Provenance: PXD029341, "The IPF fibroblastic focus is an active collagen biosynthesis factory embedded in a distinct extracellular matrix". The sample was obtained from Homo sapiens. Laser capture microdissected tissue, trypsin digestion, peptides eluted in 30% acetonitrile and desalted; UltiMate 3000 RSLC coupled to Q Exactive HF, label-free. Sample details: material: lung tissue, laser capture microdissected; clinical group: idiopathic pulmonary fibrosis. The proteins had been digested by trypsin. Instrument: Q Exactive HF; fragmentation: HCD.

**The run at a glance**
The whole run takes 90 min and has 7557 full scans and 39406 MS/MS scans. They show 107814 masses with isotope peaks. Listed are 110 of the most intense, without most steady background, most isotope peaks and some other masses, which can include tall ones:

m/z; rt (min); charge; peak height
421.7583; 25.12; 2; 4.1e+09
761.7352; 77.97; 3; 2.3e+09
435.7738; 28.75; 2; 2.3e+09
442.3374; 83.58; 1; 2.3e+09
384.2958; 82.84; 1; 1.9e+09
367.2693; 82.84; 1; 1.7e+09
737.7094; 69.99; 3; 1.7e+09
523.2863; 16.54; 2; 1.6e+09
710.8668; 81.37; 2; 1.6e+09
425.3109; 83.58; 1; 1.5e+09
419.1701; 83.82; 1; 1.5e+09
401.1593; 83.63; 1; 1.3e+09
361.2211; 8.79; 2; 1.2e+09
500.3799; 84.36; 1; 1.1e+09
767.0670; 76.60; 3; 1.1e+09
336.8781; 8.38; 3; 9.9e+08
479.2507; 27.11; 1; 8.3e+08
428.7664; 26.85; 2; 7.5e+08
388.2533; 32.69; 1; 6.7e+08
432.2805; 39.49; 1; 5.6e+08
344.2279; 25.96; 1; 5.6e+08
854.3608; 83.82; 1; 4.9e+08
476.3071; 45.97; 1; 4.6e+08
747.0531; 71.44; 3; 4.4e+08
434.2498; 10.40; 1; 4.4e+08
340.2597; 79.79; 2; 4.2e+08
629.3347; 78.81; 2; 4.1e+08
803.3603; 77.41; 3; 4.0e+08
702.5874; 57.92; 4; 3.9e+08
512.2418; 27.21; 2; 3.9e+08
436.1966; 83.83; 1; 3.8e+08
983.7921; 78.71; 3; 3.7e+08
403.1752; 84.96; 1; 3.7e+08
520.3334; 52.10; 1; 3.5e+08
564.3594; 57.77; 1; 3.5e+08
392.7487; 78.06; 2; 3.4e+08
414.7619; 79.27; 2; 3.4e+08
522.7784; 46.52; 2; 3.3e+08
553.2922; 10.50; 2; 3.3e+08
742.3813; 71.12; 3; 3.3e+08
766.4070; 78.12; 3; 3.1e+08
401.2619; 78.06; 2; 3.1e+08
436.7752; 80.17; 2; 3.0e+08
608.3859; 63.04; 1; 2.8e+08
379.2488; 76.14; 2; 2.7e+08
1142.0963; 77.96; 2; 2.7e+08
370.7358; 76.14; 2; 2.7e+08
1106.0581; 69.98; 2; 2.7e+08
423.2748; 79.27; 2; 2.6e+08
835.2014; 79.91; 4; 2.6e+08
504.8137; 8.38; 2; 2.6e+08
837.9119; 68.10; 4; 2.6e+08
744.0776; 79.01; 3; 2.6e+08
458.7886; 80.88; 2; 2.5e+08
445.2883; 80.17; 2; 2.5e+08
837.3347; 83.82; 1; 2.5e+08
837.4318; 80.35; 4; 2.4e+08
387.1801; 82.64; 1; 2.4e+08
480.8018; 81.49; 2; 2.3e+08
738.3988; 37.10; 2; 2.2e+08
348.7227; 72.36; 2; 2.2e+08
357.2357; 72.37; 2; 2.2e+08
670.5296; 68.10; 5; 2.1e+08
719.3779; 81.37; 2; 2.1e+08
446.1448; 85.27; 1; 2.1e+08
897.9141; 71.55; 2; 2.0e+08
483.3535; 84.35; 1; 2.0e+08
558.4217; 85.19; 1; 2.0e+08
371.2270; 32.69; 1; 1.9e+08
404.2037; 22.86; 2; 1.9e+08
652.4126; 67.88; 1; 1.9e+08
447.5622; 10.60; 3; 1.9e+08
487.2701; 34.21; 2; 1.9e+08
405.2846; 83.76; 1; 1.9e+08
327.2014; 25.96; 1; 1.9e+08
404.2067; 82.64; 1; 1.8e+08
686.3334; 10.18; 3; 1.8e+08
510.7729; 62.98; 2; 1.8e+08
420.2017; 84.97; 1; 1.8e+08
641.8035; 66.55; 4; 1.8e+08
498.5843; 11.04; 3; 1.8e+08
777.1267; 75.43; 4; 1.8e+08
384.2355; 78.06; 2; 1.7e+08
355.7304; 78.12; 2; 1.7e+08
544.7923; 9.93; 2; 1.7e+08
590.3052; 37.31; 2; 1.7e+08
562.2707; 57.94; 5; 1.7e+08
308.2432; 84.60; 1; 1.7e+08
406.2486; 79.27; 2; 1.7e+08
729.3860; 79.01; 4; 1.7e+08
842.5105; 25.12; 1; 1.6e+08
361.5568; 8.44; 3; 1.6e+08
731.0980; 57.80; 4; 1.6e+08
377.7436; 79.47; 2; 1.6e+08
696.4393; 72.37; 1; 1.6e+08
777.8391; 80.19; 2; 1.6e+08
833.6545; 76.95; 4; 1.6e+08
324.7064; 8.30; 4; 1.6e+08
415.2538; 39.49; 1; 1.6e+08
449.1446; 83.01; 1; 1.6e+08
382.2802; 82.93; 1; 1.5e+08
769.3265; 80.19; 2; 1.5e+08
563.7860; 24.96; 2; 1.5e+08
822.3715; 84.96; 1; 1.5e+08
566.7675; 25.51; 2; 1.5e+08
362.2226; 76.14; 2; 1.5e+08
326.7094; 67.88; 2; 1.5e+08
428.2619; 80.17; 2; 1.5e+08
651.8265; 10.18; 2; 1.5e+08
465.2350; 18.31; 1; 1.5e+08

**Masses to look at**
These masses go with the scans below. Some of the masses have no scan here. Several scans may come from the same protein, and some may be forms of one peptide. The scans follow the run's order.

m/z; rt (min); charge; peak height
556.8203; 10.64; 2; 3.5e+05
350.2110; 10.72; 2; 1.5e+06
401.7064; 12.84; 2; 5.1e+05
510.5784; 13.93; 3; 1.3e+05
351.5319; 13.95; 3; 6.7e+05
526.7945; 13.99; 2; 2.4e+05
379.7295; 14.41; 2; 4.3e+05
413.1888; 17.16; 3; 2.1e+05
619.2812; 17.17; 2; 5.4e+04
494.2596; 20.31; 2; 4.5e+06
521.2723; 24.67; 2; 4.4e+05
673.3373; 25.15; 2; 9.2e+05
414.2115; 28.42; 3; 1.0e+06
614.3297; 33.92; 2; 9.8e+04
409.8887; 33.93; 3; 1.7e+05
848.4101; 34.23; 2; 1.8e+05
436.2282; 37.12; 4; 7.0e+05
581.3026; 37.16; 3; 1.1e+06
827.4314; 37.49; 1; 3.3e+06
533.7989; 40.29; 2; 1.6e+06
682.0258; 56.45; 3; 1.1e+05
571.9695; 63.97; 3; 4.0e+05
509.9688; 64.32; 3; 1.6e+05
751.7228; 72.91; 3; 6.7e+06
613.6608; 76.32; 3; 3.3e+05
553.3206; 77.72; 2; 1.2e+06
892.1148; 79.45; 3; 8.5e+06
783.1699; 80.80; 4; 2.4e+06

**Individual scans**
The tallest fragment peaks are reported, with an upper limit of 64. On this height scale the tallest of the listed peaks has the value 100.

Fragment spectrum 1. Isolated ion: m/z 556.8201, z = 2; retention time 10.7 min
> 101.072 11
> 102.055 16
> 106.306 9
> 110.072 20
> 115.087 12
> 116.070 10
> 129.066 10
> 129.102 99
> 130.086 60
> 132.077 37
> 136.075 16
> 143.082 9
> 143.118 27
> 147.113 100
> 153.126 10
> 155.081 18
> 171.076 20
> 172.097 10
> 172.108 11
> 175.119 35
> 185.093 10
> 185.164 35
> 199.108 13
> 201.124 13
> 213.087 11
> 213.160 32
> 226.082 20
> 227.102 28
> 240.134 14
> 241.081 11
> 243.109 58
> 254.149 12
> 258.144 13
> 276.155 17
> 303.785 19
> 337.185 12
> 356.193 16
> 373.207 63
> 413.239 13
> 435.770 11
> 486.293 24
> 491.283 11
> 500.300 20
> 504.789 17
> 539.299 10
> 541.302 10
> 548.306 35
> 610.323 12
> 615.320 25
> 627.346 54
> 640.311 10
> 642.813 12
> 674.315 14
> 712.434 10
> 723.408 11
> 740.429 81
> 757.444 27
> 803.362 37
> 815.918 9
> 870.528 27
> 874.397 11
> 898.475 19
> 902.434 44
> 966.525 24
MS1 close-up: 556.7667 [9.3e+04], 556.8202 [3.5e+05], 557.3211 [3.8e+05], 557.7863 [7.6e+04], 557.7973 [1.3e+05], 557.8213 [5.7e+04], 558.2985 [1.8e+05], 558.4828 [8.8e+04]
Fragment assignments: 101.072 immonium Q; 102.055 immonium E; 129.102 y1-H2O; 130.086 y1-NH3; 147.113 y1; 199.108 PE-CO internal; 226.082 b2-NH3; 227.102 PE internal; 243.109 b2; 258.144 y2-H2O; 276.155 y2; 356.193 b3; 373.207 y3; 435.770 y7 2+; 486.293 y4; 491.283 y8-NH3 2+; 548.306 p-NH3 2+; 610.323 b5-NH3; 627.346 b5; 712.434 a6; 723.408 b6-NH3; 740.429 b6; 757.444 y6; 870.528 y7; 966.525 b8
Top candidate: NQLK[Methyl]ELPEK
Confidence: leaning, 75%
Other contenders: NQLKE[Methyl]LPEK, doubtful, 15%
The doubt is over which residue is modified.

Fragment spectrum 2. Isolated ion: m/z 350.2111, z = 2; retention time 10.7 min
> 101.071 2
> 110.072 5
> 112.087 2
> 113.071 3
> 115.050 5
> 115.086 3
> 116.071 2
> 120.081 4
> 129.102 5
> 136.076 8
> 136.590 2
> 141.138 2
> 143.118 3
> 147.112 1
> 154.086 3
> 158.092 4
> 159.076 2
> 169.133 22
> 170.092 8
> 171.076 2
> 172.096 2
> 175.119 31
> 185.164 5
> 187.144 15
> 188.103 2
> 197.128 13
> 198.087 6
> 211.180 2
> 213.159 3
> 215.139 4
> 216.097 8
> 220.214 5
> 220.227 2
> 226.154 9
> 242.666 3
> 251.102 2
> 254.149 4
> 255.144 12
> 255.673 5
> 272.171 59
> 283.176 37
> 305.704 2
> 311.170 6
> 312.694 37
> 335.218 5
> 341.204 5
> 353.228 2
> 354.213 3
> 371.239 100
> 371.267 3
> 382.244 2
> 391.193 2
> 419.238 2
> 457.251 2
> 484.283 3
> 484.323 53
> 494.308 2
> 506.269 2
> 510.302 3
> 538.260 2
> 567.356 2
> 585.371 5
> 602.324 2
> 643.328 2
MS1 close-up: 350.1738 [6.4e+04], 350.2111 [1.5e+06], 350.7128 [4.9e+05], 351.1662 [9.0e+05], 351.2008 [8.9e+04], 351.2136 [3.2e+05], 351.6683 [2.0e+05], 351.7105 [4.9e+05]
Fragment assignments: 112.087 immonium R-NH3; 115.050 b2; 158.092 y1-NH3; 159.076 GT internal; 169.133 VP-CO internal; 175.119 y1; 185.164 IV-CO internal; 187.144 TI-CO internal; 188.103 a3; 197.128 VP internal; 198.087 b3-H2O; 213.159 IV internal; 215.139 TI internal; 216.097 b3; 242.666 y4 2+; 255.144 y2-NH3; 272.171 y2; 311.170 b4-H2O; 312.694 y6-H2O 2+; 341.204 p-H2O 2+; 353.228 y3-H2O; 354.213 y3-NH3; 371.239 y3; 484.323 y4; 567.356 y5-H2O; 585.371 y5
Top candidate: GGTIVPR
Confidence: confident, 99%

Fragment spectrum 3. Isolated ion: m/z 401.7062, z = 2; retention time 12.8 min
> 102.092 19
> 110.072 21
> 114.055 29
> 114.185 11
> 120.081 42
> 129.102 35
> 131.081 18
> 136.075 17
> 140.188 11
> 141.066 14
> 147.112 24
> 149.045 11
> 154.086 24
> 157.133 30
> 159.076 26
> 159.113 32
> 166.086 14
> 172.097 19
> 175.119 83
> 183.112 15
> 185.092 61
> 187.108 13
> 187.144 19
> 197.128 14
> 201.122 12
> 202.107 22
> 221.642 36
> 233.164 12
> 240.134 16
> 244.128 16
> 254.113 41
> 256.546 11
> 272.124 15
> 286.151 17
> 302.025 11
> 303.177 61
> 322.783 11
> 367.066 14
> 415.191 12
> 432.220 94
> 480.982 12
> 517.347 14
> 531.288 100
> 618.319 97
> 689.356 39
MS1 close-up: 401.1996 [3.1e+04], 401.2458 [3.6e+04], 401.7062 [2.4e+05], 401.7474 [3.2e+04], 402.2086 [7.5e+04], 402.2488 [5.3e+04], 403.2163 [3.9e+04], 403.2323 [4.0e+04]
Fragment assignments: 114.055 b1; 131.081 AS-CO internal; 141.066 AS-H2O internal; 159.076 AS internal; 159.113 SV-CO internal; 175.119 y1; 185.092 b2; 187.108 SV internal; 244.128 a3; 254.113 b3-H2O; 272.124 b3; 286.151 y2-NH3; 303.177 y2; 415.191 y3-NH3; 432.220 y3; 531.288 y4; 618.319 y5; 689.356 y6
Top candidate: [Acetyl]-AASVEQR
Confidence: confident, 99%

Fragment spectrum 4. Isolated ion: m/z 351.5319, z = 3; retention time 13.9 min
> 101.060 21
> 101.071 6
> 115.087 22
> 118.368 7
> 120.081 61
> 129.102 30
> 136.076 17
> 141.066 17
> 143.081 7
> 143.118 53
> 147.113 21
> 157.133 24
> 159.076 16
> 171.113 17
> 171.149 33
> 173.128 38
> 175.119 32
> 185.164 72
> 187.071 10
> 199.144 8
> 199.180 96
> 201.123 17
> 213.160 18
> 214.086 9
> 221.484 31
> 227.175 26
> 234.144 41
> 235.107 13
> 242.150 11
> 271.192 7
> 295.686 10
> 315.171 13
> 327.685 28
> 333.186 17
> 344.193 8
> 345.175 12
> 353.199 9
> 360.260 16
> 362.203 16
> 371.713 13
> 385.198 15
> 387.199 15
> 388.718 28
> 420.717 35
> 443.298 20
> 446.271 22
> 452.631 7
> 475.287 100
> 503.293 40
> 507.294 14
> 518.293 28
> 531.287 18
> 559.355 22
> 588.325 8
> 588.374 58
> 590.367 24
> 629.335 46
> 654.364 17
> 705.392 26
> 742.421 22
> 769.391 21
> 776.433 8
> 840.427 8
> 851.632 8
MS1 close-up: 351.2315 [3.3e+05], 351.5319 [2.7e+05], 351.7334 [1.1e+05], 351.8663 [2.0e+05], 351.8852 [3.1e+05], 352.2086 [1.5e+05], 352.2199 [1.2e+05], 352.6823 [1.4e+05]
Fragment assignments: 120.081 immonium F; 129.102 y1-H2O; 147.113 y1; 185.164 a2; 213.160 b2; 295.686 y5-CH4SO 2+; 327.685 y5 2+; 353.199 y6-CH4SO 2+; 360.260 y3; 385.198 y6 2+; 388.718 y7-CH4SO 2+; 420.717 y7 2+; 443.298 y4-CH4SO; 507.294 y4; 590.367 y5-CH4SO; 654.364 y5; 705.392 y6-CH4SO; 769.391 y6; 776.433 y7-CH4SO; 840.427 y7
Top candidate: LVADFM[Oxidation]AK[Methyl]K
Confidence: fairly confident, 85%

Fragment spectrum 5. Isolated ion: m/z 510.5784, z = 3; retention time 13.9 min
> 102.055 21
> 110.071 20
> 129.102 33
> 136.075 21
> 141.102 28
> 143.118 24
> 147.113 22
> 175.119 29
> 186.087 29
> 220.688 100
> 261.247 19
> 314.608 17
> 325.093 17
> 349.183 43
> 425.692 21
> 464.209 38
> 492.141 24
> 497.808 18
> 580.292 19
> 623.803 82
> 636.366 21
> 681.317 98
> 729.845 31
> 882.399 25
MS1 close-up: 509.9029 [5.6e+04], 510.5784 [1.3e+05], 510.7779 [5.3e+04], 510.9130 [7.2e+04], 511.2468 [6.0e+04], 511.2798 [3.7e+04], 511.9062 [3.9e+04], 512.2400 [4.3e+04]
Fragment assignments: 102.055 immonium E; 141.102 a2; 175.119 y1; 349.183 y3; 464.209 y4; 580.292 y10 2+; 623.803 y11 2+; 681.317 y12 2+; 729.845 y13 2+; 882.399 b8
Top candidate: APDSRPEEALDSSR
Confidence: confident, 99%

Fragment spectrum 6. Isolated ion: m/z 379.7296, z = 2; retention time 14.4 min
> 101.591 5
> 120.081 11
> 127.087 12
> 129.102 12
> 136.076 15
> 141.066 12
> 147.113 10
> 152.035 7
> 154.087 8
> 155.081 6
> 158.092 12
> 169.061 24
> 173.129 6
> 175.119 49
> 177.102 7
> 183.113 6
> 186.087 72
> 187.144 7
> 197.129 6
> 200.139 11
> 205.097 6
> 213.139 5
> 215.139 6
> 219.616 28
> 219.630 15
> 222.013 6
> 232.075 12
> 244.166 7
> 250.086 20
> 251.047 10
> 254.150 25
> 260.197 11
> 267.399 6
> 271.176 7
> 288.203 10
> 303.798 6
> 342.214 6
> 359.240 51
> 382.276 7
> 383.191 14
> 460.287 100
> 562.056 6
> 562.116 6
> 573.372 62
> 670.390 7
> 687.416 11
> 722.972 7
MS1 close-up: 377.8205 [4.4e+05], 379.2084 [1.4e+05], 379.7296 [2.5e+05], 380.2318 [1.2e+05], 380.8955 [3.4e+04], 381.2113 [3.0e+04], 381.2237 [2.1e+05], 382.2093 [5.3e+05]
Fragment assignments: 158.092 a2; 169.061 b2-NH3; 175.119 y1; 186.087 b2; 187.144 IT-CO internal; 197.129 IT-H2O internal; 215.139 IT internal; 271.176 a3; 288.203 y2; 342.214 y3-NH3; 359.240 y3; 383.191 b4-NH3; 460.287 y4; 573.372 y5; 670.390 y6-NH3; 687.416 y6
Top candidate: ANITAIR
Confidence: confident, 98%

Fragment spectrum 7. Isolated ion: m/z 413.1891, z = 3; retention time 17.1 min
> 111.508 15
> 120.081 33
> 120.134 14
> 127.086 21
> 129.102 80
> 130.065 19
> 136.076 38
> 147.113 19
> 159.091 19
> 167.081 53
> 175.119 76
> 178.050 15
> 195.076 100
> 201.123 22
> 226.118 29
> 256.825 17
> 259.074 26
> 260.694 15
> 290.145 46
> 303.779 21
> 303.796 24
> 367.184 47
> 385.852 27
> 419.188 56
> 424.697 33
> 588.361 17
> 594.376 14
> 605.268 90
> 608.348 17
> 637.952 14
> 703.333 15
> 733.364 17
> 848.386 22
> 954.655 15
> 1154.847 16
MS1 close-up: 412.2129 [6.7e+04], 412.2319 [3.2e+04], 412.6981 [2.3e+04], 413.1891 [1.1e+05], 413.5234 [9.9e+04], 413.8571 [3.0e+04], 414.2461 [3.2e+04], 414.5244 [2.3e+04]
Fragment assignments: 159.091 immonium W; 175.119 y1; 259.074 b2-H2O; 290.145 y2; 367.184 y5 2+; 419.188 y3; 424.697 y6 2+; 605.268 y4; 733.364 y5; 848.386 y6
Top candidate: EM[Oxidation]IDKWEDR
Confidence: confident, 99%

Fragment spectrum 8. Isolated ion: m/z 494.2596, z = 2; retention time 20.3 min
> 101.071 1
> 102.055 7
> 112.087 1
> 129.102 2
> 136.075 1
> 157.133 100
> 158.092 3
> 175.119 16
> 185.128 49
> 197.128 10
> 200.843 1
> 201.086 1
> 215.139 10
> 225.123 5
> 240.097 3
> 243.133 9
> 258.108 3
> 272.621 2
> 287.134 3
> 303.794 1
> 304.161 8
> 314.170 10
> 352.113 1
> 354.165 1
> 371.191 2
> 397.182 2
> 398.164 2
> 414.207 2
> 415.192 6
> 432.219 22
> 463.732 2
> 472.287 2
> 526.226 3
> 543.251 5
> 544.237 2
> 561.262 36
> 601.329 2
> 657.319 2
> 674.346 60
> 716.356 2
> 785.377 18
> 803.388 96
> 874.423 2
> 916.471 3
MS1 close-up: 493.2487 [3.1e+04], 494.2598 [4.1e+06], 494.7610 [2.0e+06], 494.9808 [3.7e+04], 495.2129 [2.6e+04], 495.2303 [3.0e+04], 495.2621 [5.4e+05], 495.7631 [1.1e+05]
Fragment assignments: 101.071 immonium Q; 102.055 immonium E; 112.087 immonium R-NH3; 157.133 a2; 158.092 y1-NH3; 175.119 y1; 185.128 b2; 215.139 LE-CO internal; 225.123 LE-H2O internal; 240.097 EQ-H2O internal; 243.133 LE internal; 258.108 EQ internal; 272.621 y4-NH3 2+; 287.134 y2-NH3; 304.161 y2; 314.170 b3; 371.191 LEQ internal; 414.207 y3-H2O; 415.192 y3-NH3; 432.219 y3; 543.251 y4-H2O; 544.237 y4-NH3; 561.262 y4; 657.319 y5-NH3; 674.346 y5; 785.377 y6-H2O; 803.388 y6; 916.471 y7
Top candidate: ALELEQER
Confidence: confident, 99%
Probably co-isolated: LGTDEISPR [z=2] - 472.287 y4; 601.329 y5; 716.356 y6; 874.423 y8

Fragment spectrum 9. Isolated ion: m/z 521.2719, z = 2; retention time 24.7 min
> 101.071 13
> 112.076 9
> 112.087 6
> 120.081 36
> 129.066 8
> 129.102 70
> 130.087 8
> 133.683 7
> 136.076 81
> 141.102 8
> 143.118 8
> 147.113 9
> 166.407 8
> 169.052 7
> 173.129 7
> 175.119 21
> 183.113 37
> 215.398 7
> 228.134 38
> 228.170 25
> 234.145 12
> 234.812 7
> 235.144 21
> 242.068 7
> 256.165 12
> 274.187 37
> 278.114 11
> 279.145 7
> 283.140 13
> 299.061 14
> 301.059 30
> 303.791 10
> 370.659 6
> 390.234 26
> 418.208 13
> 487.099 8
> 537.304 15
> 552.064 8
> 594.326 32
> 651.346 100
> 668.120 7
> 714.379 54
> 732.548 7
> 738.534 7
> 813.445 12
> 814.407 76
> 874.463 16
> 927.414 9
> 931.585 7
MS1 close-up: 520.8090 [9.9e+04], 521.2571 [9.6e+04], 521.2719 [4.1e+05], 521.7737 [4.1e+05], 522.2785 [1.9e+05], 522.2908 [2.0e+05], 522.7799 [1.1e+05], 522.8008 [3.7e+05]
Fragment assignments: 101.071 a2; 120.081 immonium F; 129.066 b2; 129.102 y1-H2O; 130.087 y1-NH3; 136.076 immonium Y; 147.113 y1; 228.134 b3; 234.145 y2; 278.114 YGG internal; 390.234 y3; 418.208 GGFK[Formyl] internal; 537.304 y4; 594.326 y5; 651.346 y6; 814.407 y7
Top candidate: GAVYGGFK[Formyl]SK
Confidence: fairly confident, 90%

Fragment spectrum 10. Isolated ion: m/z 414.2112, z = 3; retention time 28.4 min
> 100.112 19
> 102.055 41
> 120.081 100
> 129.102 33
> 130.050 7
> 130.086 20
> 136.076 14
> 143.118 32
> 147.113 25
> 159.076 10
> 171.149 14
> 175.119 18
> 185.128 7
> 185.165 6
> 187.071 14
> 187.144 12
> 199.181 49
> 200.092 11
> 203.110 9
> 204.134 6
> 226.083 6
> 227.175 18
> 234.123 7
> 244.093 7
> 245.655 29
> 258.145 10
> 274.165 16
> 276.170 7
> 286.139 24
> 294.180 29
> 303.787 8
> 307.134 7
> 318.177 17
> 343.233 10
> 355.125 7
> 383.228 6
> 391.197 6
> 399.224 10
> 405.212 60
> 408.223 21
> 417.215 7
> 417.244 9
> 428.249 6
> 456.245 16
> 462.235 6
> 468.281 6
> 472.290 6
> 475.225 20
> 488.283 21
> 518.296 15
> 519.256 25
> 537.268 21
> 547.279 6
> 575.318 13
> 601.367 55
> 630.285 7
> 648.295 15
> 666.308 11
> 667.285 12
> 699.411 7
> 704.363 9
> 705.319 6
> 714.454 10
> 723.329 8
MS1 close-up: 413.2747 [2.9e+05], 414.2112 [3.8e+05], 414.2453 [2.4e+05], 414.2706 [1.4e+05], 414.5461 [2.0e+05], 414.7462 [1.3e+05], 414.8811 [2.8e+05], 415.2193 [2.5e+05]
Fragment assignments: none
Top candidate: no confident match

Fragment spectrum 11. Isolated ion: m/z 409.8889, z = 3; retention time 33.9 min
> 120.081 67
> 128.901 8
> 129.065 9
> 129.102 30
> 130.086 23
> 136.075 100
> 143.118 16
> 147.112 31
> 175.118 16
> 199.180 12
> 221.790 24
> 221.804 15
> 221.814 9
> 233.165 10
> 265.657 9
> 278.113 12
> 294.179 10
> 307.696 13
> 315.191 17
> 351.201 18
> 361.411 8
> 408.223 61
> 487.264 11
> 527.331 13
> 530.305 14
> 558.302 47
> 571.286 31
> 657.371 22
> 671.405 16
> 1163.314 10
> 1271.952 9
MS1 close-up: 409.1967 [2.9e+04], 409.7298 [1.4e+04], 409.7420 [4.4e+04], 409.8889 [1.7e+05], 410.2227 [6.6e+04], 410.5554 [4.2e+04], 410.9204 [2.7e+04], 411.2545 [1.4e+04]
Fragment assignments: 120.081 immonium F; 129.065 GA internal; 129.102 y1-H2O; 130.086 y1-NH3; 136.075 immonium Y; 147.112 y1; 278.113 YGG internal; 294.179 y2; 351.201 y3; 408.223 y4; 487.264 b4; 530.305 a5; 558.302 b5; 571.286 y5; 657.371 b6
Top candidate: TWK[Methyl]GAVYGGFK
Confidence: fairly confident, 85%

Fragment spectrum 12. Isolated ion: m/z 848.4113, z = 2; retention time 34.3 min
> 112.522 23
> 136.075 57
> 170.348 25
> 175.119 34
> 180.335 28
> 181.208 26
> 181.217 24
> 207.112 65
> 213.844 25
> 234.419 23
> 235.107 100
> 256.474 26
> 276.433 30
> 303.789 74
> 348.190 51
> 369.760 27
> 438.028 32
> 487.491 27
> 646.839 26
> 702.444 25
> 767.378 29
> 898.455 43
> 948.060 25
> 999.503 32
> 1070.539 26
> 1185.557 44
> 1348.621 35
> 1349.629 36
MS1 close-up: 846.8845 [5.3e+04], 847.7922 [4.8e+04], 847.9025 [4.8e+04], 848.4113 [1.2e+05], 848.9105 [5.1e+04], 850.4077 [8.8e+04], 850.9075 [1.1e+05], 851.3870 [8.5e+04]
Fragment assignments: 136.075 immonium Y; 207.112 a2; 235.107 b2; 348.190 b3; 898.455 y7; 999.503 y8; 1070.539 y9; 1185.557 y10; 1348.621 y11; 1349.629 y11 iso1
Top candidate: YALYDATYETK[Methyl]ESK
Confidence: doubtful, 25%
Other contenders: YALYDATYETKE[Methyl]SK, doubtful, 5%; YALYDATYE[Methyl]TKESK, doubtful, 5%
The doubt is over which residue is modified.

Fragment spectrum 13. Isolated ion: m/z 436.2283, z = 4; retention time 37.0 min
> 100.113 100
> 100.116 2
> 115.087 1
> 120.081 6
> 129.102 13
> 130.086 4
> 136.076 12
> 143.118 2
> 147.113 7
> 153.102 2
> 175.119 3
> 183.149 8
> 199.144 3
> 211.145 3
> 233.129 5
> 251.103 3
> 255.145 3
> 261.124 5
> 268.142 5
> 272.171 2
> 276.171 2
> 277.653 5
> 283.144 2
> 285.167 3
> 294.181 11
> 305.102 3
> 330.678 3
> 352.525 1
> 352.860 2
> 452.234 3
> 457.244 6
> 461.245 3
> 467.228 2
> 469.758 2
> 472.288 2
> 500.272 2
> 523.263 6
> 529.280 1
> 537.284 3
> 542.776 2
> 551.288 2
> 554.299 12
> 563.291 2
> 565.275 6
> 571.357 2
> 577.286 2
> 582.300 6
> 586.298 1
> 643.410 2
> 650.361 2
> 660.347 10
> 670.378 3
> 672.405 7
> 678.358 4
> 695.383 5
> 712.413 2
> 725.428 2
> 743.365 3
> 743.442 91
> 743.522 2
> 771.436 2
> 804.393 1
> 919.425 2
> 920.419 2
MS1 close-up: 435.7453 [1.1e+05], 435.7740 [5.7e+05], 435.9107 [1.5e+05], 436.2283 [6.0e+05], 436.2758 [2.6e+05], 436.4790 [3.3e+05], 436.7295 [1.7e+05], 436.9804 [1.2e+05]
Fragment assignments: 120.081 immonium F; 129.102 y1-H2O; 130.086 y1-NH3; 136.076 immonium Y; 147.113 y1; 268.142 b2-NH3; 276.171 y2-H2O; 277.653 y4 2+; 283.144 b5-NH3 2+; 285.167 b2; 294.181 y2; 457.244 y3; 461.245 b8-NH3 2+; 469.758 b8 2+; 542.776 b9-NH3 2+; 551.288 b9 2+; 554.299 y4; 565.275 b5-NH3; 582.300 b5; 678.358 b6-NH3; 695.383 b6; 804.393 y6; 919.425 y7
Top candidate: QRPAEIKDYSPYFK
Confidence: confident, 99%

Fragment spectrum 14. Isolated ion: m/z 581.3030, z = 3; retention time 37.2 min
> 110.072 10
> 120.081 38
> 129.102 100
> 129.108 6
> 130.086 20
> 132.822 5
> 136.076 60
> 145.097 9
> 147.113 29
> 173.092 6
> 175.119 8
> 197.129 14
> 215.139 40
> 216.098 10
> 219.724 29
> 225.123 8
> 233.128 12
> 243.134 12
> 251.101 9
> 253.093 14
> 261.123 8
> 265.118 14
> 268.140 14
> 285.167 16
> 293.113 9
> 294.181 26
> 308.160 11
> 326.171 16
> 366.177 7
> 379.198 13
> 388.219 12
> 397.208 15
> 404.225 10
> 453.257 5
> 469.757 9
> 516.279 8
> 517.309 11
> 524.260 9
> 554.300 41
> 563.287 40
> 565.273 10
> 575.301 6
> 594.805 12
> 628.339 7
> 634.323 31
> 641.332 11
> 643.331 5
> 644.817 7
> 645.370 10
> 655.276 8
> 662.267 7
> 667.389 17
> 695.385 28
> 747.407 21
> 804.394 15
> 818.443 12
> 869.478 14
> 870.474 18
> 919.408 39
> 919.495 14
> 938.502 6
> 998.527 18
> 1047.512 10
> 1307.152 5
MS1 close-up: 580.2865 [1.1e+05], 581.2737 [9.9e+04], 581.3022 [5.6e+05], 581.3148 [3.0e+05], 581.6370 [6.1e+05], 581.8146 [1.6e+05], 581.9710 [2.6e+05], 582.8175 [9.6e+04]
Same neutral mass as scan 13, at another charge and at about the same time. Recurring here: that scan's b2, b6, b8 2+, y1, y2, y4, y6 and y7.
Fragment assignments: 120.081 immonium F; 129.102 y1-H2O; 130.086 y1-NH3; 136.076 immonium Y; 147.113 y1; 233.128 PY-CO internal; 251.101 YS internal; 261.123 PY internal; 268.140 b2-NH3; 285.167 b2; 294.181 y2; 453.257 b4; 469.757 b8 2+; 524.260 y8 2+; 554.300 y4; 565.273 b5-NH3; 575.301 p-H2O 3+; 594.805 b10 2+; 634.323 b11-H2O 2+; 641.332 y5; 643.331 b11 2+; 667.389 a6; 695.385 b6; 804.394 y6; 919.408 y7; 938.502 b8; 1047.512 y8
Top candidate: QRPAEIKDYSPYFK
Confidence: confident, 99%
Probably co-isolated: EITALAPSTMK [z=2] - 243.134 b2; 563.287 y5; 747.407 y7; 818.443 y8; 919.495 y9

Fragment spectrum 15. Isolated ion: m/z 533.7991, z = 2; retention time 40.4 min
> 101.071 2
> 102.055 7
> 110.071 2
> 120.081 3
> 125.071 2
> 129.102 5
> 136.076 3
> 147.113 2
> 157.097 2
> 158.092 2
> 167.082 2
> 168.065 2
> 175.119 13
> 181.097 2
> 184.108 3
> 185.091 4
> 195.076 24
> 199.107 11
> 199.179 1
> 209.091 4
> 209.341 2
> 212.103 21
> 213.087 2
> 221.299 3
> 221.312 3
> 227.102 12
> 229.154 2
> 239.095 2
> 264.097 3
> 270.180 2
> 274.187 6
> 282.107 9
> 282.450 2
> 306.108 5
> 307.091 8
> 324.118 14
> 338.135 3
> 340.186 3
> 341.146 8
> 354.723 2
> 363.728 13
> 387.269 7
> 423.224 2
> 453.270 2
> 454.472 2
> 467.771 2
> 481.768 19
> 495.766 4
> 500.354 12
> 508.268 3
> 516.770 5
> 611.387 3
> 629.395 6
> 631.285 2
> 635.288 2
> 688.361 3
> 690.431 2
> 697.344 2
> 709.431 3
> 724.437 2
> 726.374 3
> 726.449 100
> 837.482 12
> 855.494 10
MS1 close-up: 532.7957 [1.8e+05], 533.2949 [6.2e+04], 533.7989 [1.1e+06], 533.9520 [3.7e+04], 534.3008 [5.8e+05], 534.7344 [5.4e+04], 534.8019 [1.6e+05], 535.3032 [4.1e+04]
Fragment assignments: 102.055 immonium E; 158.092 y1-NH3; 175.119 y1; 184.108 a2; 195.076 b2-NH3; 199.107 PE-CO internal; 209.091 PE-H2O internal; 212.103 b2; 227.102 PE internal; 274.187 y2; 324.118 b3-NH3; 340.186 PEL internal; 341.146 b3; 354.723 y6-H2O 2+; 363.728 y6 2+; 387.269 y3; 453.270 PELL internal; 467.771 y8-H2O 2+; 500.354 y4; 611.387 y5-H2O; 629.395 y5; 726.449 y6; 837.482 y7-H2O; 855.494 y7
Top candidate: NPEPELLVR
Confidence: confident, 99%

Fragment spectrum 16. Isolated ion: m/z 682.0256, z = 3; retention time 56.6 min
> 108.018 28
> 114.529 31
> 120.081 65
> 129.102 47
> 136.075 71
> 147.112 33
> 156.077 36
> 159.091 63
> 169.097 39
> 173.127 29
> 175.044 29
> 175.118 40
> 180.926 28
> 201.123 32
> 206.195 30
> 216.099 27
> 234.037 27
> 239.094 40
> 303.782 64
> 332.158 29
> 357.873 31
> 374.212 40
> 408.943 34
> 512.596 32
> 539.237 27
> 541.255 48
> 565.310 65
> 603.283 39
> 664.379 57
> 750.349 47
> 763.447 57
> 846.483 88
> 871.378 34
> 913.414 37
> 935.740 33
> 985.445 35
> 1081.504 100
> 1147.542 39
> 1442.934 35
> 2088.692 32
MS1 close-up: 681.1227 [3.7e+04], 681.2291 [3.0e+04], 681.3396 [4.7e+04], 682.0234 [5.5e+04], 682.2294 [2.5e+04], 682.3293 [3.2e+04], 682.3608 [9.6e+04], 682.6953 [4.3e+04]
Fragment assignments: 120.081 immonium F; 129.102 a1; 136.075 immonium Y; 169.097 PA internal; 173.127 VT-CO internal; 175.118 y1; 201.123 VT internal; 332.158 PAY internal; 374.212 y3; 541.255 y9 2+; 565.310 b5; 603.283 y5; 664.379 b6; 750.349 y6; 763.447 b7; 846.483 b8-H2O; 913.414 y7; 1081.504 y9
Top candidate: K[Formyl]VTHAVVTVPAYFNDAQR
Confidence: leaning, 75%
Other contenders: KVT[Formyl]HAVVTVPAYFNDAQR, doubtful, 15%
The doubt is over which residue is modified.

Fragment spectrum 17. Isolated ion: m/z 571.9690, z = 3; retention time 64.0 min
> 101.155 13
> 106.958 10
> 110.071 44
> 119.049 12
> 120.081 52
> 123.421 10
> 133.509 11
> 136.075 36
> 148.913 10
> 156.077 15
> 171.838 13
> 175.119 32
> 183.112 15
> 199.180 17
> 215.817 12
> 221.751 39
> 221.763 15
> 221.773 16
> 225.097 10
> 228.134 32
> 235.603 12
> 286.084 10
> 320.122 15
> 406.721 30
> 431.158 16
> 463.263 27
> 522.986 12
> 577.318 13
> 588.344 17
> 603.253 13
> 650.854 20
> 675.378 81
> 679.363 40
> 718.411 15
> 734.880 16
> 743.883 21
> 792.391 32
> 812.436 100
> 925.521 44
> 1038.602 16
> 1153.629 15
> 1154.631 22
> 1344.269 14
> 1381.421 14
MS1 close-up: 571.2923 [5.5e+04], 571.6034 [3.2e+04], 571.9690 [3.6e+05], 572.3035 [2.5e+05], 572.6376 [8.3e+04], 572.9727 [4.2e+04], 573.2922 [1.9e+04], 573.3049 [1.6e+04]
Fragment assignments: 110.071 immonium H; 120.081 immonium F; 175.119 y1; 225.097 HS internal; 228.134 b2; 320.122 GFD internal; 406.721 y7 2+; 463.263 y8 2+; 577.318 y10 2+; 588.344 y5; 650.854 y11 2+; 675.378 y6; 679.363 y12 2+; 734.880 y13-H2O 2+; 743.883 y13 2+; 792.391 y14-NH3 2+; 812.436 y7; 925.521 y8; 1038.602 y9; 1153.629 y10
Top candidate: INEGFDLLHSGK[Formyl]SIR
Confidence: tentative, 60%
Other contenders: INEGFDLLHSGKS[Formyl]IR, doubtful, 20%
The doubt is over which residue is modified.

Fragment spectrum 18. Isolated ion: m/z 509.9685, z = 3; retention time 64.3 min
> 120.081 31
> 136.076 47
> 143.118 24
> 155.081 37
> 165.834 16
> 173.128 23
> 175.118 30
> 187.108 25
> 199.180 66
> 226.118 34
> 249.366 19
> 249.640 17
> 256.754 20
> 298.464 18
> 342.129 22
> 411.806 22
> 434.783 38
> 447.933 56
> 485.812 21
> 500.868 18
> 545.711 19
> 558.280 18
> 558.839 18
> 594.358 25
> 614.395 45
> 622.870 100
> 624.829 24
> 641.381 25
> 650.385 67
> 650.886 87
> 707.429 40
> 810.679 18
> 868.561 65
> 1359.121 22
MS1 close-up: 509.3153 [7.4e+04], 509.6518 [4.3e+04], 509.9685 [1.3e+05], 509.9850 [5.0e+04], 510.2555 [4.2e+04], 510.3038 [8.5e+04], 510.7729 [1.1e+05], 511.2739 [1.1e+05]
Fragment assignments: 120.081 immonium F; 175.118 y1; 187.108 b2; 226.118 PGA internal; 434.783 y7 2+; 447.933 y12 3+; 558.839 y9 2+; 594.358 y10 2+; 622.870 y11 2+; 868.561 y7
Top candidate: VSPGAFTPLVK[Methyl]LER
Confidence: doubtful, 30%
Other contenders: VSPGAFTPLVKLE[Methyl]R, doubtful, 5%
The doubt is over which residue is modified.

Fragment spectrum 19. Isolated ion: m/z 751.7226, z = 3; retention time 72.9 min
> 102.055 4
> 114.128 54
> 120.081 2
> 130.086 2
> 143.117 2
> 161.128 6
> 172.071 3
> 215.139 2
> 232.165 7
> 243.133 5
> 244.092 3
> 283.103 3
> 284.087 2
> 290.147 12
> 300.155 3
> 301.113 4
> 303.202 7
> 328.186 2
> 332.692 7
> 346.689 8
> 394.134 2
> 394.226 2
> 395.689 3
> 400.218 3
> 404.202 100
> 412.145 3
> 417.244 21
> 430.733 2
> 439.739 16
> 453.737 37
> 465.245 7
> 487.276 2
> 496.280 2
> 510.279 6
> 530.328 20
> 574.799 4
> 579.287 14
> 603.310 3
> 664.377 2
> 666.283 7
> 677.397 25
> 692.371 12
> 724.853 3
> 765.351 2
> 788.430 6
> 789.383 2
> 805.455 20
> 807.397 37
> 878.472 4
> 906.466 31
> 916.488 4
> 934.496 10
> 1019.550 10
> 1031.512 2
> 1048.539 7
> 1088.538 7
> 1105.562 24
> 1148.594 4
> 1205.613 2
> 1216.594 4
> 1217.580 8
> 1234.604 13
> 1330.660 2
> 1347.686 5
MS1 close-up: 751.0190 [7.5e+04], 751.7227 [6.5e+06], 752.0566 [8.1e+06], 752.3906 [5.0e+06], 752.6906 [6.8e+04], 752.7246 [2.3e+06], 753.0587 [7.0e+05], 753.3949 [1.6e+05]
Fragment assignments: none
Top candidate: no peptide assigned

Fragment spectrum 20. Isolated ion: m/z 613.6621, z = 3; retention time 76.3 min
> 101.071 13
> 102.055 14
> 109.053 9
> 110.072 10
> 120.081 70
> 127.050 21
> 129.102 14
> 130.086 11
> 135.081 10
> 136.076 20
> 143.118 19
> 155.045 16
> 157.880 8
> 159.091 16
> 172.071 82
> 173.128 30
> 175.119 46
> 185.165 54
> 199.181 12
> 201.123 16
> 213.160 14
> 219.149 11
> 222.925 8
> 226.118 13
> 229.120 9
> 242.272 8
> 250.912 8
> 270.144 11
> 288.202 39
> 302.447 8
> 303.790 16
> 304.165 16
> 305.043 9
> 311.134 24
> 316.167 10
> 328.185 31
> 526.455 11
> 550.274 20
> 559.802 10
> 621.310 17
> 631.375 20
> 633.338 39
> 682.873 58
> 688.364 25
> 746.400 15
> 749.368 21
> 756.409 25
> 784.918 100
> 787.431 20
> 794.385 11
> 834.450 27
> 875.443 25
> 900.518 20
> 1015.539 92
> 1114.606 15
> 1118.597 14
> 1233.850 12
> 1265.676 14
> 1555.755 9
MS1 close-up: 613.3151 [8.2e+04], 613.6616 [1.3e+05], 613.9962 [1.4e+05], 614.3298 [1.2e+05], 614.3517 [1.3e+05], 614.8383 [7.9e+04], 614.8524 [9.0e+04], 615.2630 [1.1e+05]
Fragment assignments: 102.055 immonium E; 120.081 immonium F; 155.045 b2-NH3; 172.071 b2; 175.119 y1; 201.123 DL-CO internal; 229.120 DL internal; 288.202 y2; 304.165 VGF internal; 311.134 b4-NH3; 559.802 y9 2+; 631.375 y5; 633.338 y10 2+; 682.873 y11 2+; 746.400 y6; 756.409 y12 2+; 784.918 y13 2+; 834.450 y14 2+; 875.443 y7; 1118.597 y9; 1265.676 y10
Top candidate: GNVGFVFTK[Methyl]EDLTEIR
Confidence: fairly confident, 85%

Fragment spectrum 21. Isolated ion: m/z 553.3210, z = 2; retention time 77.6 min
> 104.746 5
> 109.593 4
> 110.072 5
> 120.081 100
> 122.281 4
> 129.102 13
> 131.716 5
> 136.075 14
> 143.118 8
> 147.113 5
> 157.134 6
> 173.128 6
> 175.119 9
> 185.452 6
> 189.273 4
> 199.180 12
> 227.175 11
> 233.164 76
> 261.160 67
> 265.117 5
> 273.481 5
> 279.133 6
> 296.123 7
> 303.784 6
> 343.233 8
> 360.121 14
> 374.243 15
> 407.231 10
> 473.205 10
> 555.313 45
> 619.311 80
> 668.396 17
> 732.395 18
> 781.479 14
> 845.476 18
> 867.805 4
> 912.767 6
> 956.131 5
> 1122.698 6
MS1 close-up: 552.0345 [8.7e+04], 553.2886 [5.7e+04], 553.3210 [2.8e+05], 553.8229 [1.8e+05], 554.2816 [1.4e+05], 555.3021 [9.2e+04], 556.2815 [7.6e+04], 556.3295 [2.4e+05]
Fragment assignments: 120.081 immonium F; 129.102 y1-H2O; 147.113 y1; 199.180 LI-CO internal; 227.175 LI internal; 233.164 a2; 261.160 b2; 343.233 y3-CH4SO; 360.121 PDM[Oxidation] internal; 374.243 b3; 407.231 y3; 473.205 LPDM[Oxidation] internal; 555.313 y5-CH4SO; 619.311 y5; 668.396 y6-CH4SO; 732.395 y6; 781.479 y7-CH4SO; 845.476 y7
Top candidate: FLILPDM[Oxidation]LK
Confidence: leaning, 70%

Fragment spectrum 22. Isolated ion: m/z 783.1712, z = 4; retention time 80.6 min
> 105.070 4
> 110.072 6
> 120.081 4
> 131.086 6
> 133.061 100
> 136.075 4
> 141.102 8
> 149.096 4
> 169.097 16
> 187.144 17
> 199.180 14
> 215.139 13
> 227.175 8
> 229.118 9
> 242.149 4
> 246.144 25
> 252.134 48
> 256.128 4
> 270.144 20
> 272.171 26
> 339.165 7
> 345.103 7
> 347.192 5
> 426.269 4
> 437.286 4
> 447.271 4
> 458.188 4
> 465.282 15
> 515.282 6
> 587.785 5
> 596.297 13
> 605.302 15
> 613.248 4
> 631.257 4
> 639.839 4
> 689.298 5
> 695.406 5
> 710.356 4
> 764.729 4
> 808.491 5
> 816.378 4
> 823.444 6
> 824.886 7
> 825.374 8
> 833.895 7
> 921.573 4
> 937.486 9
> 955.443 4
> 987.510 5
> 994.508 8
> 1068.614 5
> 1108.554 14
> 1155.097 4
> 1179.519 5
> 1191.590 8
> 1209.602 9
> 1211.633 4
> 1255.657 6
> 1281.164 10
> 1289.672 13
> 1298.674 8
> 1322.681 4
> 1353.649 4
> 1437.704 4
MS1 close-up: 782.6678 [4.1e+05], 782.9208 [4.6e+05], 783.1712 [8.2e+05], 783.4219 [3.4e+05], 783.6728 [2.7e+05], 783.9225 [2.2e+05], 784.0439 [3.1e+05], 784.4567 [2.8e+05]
Fragment assignments: none
Top candidate: unknown

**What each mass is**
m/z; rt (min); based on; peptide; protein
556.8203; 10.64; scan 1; NQLK[Methyl]ELPEK (site uncertain); DCN
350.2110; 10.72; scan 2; GGTIVPR; GANAB
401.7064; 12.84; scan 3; [Acetyl]-AASVEQR; ABHD14B
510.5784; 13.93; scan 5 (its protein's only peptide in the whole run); APDSRPEEALDSSR; TMEM119 (rests on one peptide)
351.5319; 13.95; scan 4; LVADFM[Oxidation]AK[Methyl]K; ADH1B (or a close relative)
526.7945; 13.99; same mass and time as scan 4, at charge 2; LVADFM[Oxidation]AK[Methyl]K; ADH1B (or a close relative)
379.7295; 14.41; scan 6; ANITAIR; CCT3 (or a close relative)
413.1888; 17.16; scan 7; EM[Oxidation]IDKWEDR; SPTBN1
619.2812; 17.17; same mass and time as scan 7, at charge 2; EM[Oxidation]IDKWEDR; SPTBN1
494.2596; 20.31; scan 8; ALELEQER; MSN
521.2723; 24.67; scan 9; GAVYGGFK[Formyl]SK; ADH1B
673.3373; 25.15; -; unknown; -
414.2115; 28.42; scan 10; unknown; -
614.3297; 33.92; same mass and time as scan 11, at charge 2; TWK[Methyl]GAVYGGFK; ADH1B
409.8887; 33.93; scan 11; TWK[Methyl]GAVYGGFK; ADH1B
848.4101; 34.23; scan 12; YALYDATYETK[Methyl]ESK (only a guess); CFL1 (or a close relative), if the peptide is right
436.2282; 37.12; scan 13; QRPAEIKDYSPYFK; KRT14 (or a close relative), a contaminant
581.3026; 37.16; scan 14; QRPAEIKDYSPYFK; KRT14 (or a close relative), a contaminant
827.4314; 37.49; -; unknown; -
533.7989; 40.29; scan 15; NPEPELLVR; GANAB
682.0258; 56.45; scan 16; K[Formyl]VTHAVVTVPAYFNDAQR (site uncertain); HSPA5
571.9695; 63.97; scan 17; INEGFDLLHSGK[Formyl]SIR (uncertain); ADH1B (or a close relative), if the peptide is right
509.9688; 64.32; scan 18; VSPGAFTPLVK[Methyl]LER (only a guess); DCN, if the peptide is right
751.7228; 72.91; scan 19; unknown; -
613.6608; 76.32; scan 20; GNVGFVFTK[Methyl]EDLTEIR; RPLP0 (or a close relative)
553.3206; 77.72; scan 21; FLILPDM[Oxidation]LK (uncertain); SNRPD3, if the peptide is right
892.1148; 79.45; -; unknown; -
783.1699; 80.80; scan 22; unknown; -

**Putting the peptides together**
- Scans 2 and 15: 2 peptides of Neutral alpha-glucosidase AB (GANAB, Q14697). These scans cover residues 654-662 and 806-812 of its 944 residues.
- Scans 4, 9 and 11: 3 peptides of All-trans-retinol dehydrogenase [NAD(+)] ADH1B (ADH1B, P00325). These scans cover residues 314-326 and 332-340 of its 375 residues. 1 of the peptides could also come from a close relative. Scan 17 may belong here too.